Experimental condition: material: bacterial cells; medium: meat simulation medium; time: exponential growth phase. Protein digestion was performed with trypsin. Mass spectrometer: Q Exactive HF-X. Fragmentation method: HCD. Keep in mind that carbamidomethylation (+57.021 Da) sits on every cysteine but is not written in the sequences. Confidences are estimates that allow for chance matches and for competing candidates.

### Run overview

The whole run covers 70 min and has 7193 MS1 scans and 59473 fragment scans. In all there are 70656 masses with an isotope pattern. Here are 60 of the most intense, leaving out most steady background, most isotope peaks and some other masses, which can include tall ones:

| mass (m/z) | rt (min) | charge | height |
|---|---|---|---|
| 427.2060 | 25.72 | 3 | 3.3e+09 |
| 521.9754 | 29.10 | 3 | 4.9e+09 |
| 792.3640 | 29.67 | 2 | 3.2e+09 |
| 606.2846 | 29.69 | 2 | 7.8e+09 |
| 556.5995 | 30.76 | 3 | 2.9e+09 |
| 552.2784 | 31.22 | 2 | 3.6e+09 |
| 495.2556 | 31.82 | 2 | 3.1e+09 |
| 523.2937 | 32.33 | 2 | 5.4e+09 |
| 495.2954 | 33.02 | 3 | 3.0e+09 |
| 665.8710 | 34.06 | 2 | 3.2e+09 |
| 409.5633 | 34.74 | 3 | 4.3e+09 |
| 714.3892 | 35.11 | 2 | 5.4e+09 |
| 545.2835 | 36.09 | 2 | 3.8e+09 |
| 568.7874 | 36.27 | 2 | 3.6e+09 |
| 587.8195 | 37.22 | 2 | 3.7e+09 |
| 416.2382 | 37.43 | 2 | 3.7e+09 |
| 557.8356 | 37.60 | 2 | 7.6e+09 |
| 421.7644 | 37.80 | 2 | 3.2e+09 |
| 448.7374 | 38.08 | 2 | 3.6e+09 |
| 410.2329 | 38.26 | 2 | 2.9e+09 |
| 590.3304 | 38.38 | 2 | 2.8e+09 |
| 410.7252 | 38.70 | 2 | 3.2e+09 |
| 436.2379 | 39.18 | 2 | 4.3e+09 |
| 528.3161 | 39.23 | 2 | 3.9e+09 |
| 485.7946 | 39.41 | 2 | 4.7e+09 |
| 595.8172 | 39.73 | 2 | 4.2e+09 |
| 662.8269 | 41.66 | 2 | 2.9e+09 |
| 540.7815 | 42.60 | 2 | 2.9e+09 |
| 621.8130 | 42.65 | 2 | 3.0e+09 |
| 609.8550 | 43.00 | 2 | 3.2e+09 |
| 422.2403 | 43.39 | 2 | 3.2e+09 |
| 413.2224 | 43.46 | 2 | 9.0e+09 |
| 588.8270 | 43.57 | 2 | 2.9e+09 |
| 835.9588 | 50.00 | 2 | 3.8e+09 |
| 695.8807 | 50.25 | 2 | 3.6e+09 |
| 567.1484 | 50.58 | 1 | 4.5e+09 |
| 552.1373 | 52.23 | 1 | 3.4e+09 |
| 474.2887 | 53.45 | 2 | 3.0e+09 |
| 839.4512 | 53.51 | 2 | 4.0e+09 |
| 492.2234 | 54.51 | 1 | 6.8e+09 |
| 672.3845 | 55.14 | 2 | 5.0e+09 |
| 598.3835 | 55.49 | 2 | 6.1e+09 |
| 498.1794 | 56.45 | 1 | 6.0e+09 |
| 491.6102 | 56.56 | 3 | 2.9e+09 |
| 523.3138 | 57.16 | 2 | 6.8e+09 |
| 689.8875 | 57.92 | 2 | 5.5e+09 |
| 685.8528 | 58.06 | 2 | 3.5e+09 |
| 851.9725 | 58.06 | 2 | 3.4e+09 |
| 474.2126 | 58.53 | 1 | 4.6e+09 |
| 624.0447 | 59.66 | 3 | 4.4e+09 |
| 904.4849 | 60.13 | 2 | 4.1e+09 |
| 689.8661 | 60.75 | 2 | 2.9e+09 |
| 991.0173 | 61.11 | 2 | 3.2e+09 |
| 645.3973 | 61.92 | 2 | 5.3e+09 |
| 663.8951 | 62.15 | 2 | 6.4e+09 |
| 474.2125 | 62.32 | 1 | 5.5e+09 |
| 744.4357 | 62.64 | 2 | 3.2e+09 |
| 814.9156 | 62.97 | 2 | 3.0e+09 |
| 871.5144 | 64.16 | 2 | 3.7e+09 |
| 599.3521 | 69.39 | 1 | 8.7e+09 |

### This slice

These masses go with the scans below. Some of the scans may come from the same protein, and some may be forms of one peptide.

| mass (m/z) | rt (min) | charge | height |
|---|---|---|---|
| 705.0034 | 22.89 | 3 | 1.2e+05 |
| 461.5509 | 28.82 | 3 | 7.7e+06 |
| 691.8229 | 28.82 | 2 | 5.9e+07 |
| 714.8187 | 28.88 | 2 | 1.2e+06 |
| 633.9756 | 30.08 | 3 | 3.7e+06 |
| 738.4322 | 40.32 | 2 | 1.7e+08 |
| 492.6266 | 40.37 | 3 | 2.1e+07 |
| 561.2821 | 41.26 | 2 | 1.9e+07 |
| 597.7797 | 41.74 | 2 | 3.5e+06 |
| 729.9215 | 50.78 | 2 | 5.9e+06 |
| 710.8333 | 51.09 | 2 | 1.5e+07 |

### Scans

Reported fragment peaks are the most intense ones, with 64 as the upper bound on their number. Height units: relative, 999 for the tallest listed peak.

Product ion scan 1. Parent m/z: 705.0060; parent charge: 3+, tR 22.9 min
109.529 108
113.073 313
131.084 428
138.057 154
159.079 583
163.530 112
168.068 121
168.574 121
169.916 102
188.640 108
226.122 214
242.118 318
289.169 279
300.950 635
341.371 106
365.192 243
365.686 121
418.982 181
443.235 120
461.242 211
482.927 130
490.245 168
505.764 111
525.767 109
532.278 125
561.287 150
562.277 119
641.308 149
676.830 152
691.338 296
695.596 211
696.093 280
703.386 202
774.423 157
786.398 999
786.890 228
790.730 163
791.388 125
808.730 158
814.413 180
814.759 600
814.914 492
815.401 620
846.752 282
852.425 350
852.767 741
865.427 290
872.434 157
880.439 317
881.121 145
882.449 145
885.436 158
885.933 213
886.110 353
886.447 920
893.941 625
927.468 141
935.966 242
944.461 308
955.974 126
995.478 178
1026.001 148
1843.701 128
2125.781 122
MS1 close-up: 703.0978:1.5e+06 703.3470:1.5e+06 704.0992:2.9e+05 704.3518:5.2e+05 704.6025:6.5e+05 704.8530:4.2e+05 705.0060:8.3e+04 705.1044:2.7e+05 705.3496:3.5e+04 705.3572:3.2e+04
Fragment assignments: nothing assigned
Rank 1: no confident match

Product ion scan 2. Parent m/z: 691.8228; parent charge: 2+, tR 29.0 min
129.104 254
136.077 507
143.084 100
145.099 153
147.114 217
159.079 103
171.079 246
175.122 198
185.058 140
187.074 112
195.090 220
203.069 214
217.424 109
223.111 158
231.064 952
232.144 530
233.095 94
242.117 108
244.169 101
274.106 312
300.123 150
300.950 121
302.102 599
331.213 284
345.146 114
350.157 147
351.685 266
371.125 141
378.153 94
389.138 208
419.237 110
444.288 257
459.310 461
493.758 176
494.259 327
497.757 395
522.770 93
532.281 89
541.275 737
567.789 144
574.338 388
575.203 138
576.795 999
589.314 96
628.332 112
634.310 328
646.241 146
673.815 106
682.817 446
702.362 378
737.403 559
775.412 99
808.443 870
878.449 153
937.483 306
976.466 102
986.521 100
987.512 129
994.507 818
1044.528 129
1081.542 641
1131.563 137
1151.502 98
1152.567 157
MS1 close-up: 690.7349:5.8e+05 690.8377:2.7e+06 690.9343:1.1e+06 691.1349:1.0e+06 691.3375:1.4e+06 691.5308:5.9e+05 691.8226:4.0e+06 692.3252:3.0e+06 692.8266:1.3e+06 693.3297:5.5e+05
Fragment assignments: y(1) +R at 175.122; y(2) +G at 232.144; y(3) +V at 331.213; y(4) +K at 459.310; y(5) +D at 574.338; y(6) +Y at 737.403; y(7) +A at 808.443; y(8) +E at 937.483; y(9) +G at 994.507; y(9)++ at 497.757; y(10) +S at 1081.542; y(10)++ at 541.275; y(11)++ +A at 576.795; y(12)++ +D at 634.310; b(2) +DD at 231.064; b(3) +A at 302.102; b(4) +S at 389.138; b(6) +GE at 575.203; b(7) +A at 646.241; b(11) at 1151.502; y(11)-H2O++ at 567.789; b(4)-H2O at 371.125; a(2) at 203.069; a(3) at 274.106; precursor-H2O++ at 682.817; internal AS at 159.079; internal DA at 187.074; internal ASGE at 345.146; imm. Y at 136.077
Rank 1: DDASGEAYDKVGR [confident, 99%]

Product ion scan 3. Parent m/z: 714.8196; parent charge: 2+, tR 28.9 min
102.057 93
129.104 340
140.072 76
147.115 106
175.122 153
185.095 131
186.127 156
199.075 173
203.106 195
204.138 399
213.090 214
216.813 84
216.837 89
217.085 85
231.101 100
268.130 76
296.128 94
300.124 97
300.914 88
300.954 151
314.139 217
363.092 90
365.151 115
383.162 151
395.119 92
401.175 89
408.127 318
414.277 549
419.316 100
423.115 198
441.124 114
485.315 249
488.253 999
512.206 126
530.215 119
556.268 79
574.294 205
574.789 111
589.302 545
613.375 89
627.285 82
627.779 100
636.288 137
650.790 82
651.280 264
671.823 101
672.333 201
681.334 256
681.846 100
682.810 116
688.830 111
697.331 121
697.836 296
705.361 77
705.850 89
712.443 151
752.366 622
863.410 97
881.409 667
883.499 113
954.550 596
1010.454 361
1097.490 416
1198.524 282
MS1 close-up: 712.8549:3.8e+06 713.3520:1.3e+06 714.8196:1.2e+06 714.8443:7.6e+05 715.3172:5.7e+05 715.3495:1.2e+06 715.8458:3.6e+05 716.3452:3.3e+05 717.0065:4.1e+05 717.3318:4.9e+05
Fragment assignments: y(1) +R at 175.122; y(4) +PSE at 488.253; y(5) +T at 589.302; y(6) +Y at 752.366; y(7) +E at 881.409; y(8) +E at 1010.454; y(9) +S at 1097.490; y(10) +T at 1198.524; b(2) +ET at 231.101; y(7)-H2O at 863.410; b(2)-H2O at 213.090; b(3)-H2O at 314.139; b(4)-H2O at 401.175; b(5)-H2O at 530.215; a(1) at 102.057; a(2) at 203.106
Rank 1: ETTSEEYTPSER [confident, 99%]

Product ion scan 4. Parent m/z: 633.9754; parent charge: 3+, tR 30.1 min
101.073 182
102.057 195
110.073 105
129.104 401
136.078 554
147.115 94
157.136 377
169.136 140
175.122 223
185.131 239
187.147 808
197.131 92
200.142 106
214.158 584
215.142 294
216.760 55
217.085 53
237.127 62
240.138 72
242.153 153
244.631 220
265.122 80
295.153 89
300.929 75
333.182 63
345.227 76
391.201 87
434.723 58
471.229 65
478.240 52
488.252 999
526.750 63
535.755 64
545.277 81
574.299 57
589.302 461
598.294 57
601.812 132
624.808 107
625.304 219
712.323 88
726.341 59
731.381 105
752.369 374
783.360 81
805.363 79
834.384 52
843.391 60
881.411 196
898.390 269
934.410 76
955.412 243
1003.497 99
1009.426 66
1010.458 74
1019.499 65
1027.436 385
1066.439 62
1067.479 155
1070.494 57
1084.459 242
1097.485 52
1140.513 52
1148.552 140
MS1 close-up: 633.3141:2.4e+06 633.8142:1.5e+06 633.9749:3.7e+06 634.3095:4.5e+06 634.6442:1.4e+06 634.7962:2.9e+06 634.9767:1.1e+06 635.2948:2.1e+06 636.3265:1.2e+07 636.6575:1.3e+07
Against scan 3, the neutral mass is about 471.28 Da heavier. The peaks in common include that scan's y(1), y(4), y(5), y(6), y(7), y(8) and y(9).
Fragment assignments: y(1) +R at 175.122; y(3) +SE at 391.201; y(4) +P at 488.252; y(4)++ at 244.631; y(5) +T at 589.302; y(5)++ at 295.153; y(6) +Y at 752.369; y(7) +E at 881.411; y(8) +E at 1010.458; y(9) +S at 1097.485; y(14)++ at 843.391; b(2) +TI at 215.142; b(9) at 1019.499; b(10) +E at 1148.552; y(4)-NH3 at 471.229; y(14)-H2O++ at 834.384; b(2)-H2O at 197.131; a(2) at 187.147; internal SE at 217.085; internal YT-CO at 237.127; internal YT at 265.122; imm. E at 102.057; imm. Y at 136.078
Rank 1: TIEKETTSEEYTPSER [confident, 99%]

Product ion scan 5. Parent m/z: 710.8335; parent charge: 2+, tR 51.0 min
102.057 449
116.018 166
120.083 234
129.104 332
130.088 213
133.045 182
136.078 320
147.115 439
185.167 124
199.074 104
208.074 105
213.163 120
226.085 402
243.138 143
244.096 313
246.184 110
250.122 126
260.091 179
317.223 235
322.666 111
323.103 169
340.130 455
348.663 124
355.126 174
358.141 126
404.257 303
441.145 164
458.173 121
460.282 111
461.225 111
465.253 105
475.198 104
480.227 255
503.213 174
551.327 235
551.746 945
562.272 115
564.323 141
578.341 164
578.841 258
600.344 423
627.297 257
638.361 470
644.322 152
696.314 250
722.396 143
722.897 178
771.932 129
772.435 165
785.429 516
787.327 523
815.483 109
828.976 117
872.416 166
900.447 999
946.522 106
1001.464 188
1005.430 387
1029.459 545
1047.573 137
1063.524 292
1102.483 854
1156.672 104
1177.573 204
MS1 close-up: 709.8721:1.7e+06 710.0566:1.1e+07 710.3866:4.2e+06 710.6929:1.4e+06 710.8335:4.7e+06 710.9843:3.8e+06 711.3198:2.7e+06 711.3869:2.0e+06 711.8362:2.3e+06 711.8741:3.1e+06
Fragment assignments: y(1) +K at 147.115; y(3) +GL at 317.223; y(4) +S at 404.257; y(5) +F at 551.327; y(6) +S at 638.361; y(7) +F at 785.429; y(9) +YD at 1063.524; y(10) +N at 1177.573; b(2) +EN at 244.096; b(3) +N at 358.141; y(1)-H2O at 129.104; y(1)-NH3 at 130.088; b(2)-H2O at 226.085; b(3)-H2O at 340.130; a(1) at 102.057; imm. F at 120.083; imm. Y at 136.078
Rank 1: ENNYDFSFSGLK [confident, 99%]

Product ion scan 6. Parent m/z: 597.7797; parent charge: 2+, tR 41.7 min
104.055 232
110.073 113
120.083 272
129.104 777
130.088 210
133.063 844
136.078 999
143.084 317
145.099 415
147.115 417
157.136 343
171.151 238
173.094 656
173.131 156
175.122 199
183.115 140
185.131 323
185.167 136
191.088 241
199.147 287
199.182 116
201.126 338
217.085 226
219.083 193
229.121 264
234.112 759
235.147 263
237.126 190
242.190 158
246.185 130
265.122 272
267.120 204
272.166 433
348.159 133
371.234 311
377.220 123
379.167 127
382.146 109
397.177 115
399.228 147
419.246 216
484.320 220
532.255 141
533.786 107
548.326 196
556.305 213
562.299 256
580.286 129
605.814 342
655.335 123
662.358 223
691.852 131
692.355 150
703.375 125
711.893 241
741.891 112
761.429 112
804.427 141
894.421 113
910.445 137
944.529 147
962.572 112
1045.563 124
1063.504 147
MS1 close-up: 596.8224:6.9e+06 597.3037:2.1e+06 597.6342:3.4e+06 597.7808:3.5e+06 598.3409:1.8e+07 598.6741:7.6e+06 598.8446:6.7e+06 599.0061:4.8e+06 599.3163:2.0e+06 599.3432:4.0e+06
Fragment assignments: y(1) +R at 175.122; y(3) +FP at 419.246; y(4) +H at 556.305; y(5) +F at 703.375; y(6) +T at 804.427; y(9) +GSD at 1063.504; y(9)++ at 532.255; imm. M at 104.055; imm. H at 110.073; imm. F at 120.083
Rank 1: MGSDTFHFPR [probable, 90%]
Probably mixed in: LKEILTTYTN [z=2] - y(1) at 133.063; y(2) at 234.112; b(2) at 242.190; b(3) at 371.234; y(3) at 397.177; b(4) at 484.320; b(8) at 962.572

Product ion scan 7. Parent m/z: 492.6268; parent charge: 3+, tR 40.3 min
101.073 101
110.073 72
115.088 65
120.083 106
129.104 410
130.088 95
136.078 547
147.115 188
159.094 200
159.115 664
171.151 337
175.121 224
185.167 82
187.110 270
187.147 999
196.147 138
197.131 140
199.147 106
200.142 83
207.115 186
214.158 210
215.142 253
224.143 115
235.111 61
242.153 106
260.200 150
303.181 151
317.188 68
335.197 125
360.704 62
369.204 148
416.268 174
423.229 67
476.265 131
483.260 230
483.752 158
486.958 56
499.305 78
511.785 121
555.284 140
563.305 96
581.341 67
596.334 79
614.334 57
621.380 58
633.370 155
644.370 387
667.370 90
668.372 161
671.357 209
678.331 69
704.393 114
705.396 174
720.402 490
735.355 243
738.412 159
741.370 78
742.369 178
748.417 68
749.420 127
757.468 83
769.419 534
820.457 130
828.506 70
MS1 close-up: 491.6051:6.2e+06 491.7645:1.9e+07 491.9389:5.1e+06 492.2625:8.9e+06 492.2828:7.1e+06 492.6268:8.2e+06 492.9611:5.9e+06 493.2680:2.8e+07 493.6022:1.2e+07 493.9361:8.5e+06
Fragment assignments: y(1) +R at 175.121; y(5) at 596.334; y(6) +A at 667.370; y(7) +A at 738.412; y(10)++ +GGV at 476.265; y(11)++ +A at 511.785; b(2) +QL at 242.153; y(8)-NH3 at 820.457; b(2)-H2O at 224.143; b(7)-H2O at 621.380; a(1) at 101.073; a(2) at 214.158; imm. H at 110.073
Rank 1: QLVLAGGVAANHGLR [probable, 90%]
Probably mixed in: KLSISDVGDM(ox)IQR [z=3] - y(2) at 303.181; y(3) at 416.268; y(4) at 563.305; b(6) at 644.370; y(5) at 678.331; y(6) at 735.355

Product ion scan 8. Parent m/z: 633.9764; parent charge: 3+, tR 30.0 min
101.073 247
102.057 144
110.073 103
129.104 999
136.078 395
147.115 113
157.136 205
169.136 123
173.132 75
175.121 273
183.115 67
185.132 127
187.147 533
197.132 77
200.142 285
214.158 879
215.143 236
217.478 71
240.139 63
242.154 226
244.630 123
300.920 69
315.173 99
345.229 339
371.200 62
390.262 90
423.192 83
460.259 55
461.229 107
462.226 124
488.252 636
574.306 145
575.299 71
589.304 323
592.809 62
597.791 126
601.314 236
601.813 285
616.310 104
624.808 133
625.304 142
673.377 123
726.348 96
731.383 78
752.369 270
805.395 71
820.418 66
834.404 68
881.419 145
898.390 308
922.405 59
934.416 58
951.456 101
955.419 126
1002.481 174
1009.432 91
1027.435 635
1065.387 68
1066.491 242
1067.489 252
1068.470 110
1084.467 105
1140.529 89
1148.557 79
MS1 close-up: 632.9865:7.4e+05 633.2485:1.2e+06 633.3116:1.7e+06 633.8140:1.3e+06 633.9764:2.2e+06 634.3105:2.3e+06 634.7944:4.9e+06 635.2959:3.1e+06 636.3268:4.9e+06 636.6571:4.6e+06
Same precursor as scan 4 and at about the same time. The peaks in common include that scan's b(2), b(10), y(1), y(4), y(4)++, y(5), y(6) and y(7).
Fragment assignments: y(1) +R at 175.121; y(4) +PSE at 488.252; y(4)++ at 244.630; y(5) +T at 589.304; y(6) +Y at 752.369; y(7) +E at 881.419; b(2) +TI at 215.143; b(10) at 1148.557; b(2)-H2O at 197.132; b(9)-NH3 at 1002.481; a(2) at 187.147; imm. E at 102.057; imm. Y at 136.078
Rank 1: TIEKETTSEEYTPSER [probable, 90%]

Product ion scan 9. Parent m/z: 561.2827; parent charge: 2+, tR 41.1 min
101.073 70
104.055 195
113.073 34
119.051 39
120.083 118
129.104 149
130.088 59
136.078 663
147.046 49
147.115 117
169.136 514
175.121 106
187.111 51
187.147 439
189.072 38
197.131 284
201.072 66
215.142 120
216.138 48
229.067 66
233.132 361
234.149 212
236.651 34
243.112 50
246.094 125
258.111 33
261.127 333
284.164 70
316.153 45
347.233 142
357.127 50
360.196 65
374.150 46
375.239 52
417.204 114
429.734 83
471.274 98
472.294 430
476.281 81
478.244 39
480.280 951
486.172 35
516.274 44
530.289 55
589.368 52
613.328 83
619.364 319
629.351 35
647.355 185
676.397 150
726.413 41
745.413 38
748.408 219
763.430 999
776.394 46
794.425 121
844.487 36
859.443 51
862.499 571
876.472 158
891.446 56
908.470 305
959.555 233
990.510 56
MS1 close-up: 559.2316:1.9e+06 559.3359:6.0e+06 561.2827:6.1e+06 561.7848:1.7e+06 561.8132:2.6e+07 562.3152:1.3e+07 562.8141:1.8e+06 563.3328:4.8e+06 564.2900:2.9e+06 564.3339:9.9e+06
Fragment assignments: y(1) +R at 175.121; y(3) +SI at 375.239; y(4) +P at 472.294; y(4)++ at 236.651; y(5) +F at 619.364; y(6) +E at 748.408; y(7) +Q at 876.472; y(8) +N at 990.510; b(2) +MN at 246.094; b(3) +Q at 374.150; y(7)-NH3 at 859.443; y(7)-H2O++ at 429.734; b(2)-NH3 at 229.067; b(3)-NH3 at 357.127; b(4)-NH3 at 486.172; imm. Q at 101.073; imm. M at 104.055; imm. F at 120.083
Rank 1: MNQEFPSIR [confident, 99%]
Probably mixed in: YPVSSLEISK [z=2] - y(1) at 147.115; y(2) at 234.149; b(2) at 261.127; y(3) at 347.233; b(3) at 360.196; y(4) at 476.281; y(6) at 676.397; y(7) at 763.430; b(7) at 776.394; y(8) at 862.499; y(9) at 959.555

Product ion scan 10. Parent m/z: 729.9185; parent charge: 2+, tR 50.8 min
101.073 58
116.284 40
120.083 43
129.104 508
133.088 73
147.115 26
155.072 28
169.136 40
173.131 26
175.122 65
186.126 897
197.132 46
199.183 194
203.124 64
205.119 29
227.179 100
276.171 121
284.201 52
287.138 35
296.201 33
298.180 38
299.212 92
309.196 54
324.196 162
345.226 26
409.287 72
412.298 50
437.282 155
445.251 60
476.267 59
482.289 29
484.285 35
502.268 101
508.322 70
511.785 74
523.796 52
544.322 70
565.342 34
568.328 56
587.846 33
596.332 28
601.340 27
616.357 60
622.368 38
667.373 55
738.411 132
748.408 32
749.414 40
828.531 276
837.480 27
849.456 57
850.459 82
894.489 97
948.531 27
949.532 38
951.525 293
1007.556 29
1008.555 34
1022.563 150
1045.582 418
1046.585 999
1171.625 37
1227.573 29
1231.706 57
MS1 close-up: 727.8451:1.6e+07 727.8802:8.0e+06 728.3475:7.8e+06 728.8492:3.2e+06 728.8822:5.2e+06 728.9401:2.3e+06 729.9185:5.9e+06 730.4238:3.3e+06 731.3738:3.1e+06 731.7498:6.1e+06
Compared with scan 7, the neutral mass is about 17.04 Da lighter. Recurring here: scan 7's y(1), y(5), y(6), y(7), y(10)++ and y(11)++.
Fragment assignments: y(1) +R at 175.122; y(3) +GL at 345.226; y(4) +H at 482.289; y(5) +N at 596.332; y(6) +A at 667.373; y(7) +A at 738.411; y(8) +V at 837.480; y(10) +GG at 951.525; y(10)++ at 476.267; y(11) +A at 1022.563; y(11)++ at 511.785; y(12)++ +L at 568.328; b(3) +(pyro)-QLV at 324.196; b(4) +L at 437.282; b(5) +A at 508.322; b(6) +G at 565.342; b(7) +G at 622.368; a(2) at 197.132; a(3) at 296.201; a(4) at 409.287; internal VLA at 284.201; imm. Q at 101.073
Rank 1: (pyro)-QLVLAGGVAANHGLR [probable, 90%]

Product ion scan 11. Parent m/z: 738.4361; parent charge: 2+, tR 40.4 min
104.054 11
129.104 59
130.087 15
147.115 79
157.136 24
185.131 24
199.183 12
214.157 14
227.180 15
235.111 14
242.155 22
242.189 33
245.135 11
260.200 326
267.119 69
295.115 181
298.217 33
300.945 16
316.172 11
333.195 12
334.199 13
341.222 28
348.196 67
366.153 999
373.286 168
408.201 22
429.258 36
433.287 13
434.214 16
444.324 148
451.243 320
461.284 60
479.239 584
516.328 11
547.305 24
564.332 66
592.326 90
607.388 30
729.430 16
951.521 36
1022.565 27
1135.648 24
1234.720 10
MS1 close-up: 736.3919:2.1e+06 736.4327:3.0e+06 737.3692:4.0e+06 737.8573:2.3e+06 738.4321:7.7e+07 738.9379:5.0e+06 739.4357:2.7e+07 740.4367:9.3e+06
Relative to scan 10, this peptide measures about 17.04 Da heavier. The peaks in common include scan 10's y(10) and y(11). Shifted by that mass: that scan's b(3) to 341.222.
Fragment assignments: y(10) at 951.521; y(11) +A at 1022.565; y(12) +L at 1135.648; y(13) +V at 1234.720; b(2) +QL at 242.155; b(3) +V at 341.222; a(2) at 214.157; precursor-H2O++ at 729.430
Rank 1: QLVLAGGVAANHGLR [likely, 80%]

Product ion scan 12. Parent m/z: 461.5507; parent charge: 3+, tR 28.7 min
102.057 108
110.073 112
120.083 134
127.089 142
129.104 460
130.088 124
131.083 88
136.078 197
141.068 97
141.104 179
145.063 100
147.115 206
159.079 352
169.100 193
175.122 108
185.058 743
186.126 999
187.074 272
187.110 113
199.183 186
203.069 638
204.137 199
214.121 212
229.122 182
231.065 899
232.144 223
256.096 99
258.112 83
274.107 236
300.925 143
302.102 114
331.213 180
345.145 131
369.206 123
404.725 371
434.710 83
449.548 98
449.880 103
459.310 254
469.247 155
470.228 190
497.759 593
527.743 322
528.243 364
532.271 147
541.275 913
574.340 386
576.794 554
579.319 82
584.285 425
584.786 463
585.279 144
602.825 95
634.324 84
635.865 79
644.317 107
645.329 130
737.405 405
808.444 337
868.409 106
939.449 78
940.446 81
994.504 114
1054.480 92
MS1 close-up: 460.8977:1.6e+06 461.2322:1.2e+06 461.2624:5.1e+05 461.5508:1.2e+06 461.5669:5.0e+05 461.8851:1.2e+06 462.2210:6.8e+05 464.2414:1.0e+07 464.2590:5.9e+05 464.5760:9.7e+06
Same neutral mass as scan 2, at another charge and at about the same time. The peaks in common include scan 2's y(4), y(5), y(6), y(7), y(9), y(9)++, y(10)++ and y(11)++.
Fragment assignments: y(1) +R at 175.122; y(2) +G at 232.144; y(3) +V at 331.213; y(4) +K at 459.310; y(5) +D at 574.340; y(6) +Y at 737.405; y(6)++ at 369.206; y(7) +A at 808.444; y(7)++ at 404.725; y(8)++ +E at 469.247; y(9) +G at 994.504; y(9)++ at 497.759; y(10)++ +S at 541.275; y(11)++ +A at 576.794; b(2) +DD at 231.065; b(3) +A at 302.102; y(10)-H2O++ at 532.271; a(2) at 203.069; a(3) at 274.107; internal AS-CO at 131.083; internal AS-H2O at 141.068; internal SG at 145.063; internal AS at 159.079; internal DA at 187.074; internal GEA at 258.112; internal ASGE at 345.145; imm. E at 102.057; imm. Y at 136.078
Rank 1: DDASGEAYDKVGR [confident, 99%]

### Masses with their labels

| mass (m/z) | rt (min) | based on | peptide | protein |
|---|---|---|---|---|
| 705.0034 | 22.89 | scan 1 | unlabelled | - |
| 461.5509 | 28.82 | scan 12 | DDASGEAYDKVGR | tsaD |
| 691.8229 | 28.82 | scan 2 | DDASGEAYDKVGR | tsaD |
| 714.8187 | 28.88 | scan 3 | ETTSEEYTPSER | Acyl-CoA synthetase FdrA (A0A7Z8G4K2) |
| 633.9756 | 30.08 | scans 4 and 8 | TIEKETTSEEYTPSER | Acyl-CoA synthetase FdrA (A0A7Z8G4K2) |
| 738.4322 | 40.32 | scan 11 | QLVLAGGVAANHGLR (uncertain) | tsaD, if the peptide is right |
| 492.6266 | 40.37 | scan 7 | QLVLAGGVAANHGLR | tsaD |
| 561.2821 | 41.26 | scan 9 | MNQEFPSIR | tsaD |
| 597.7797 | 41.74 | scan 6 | MGSDTFHFPR | tsaD |
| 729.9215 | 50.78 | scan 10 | (pyro)-QLVLAGGVAANHGLR | tsaD |
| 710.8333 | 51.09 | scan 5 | ENNYDFSFSGLK | tsaD |

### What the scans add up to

- Scans 2, 5, 6, 7, 9, 10 and 12: 5 peptides of tRNA N6-adenosine threonylcarbamoyltransferase (tsaD, A0A7Z8D0S6). These scans cover residues 163-175, 193-202, 207-218, 267-281 and 288-296 of its 342 residues. Scan 11 may belong here too.
- Scans 3, 4 and 8: 2 peptides of Acyl-CoA synthetase FdrA (CKN69_09945, A0A7Z8G4K2). These scans cover residues 512-527 of its 584 residues.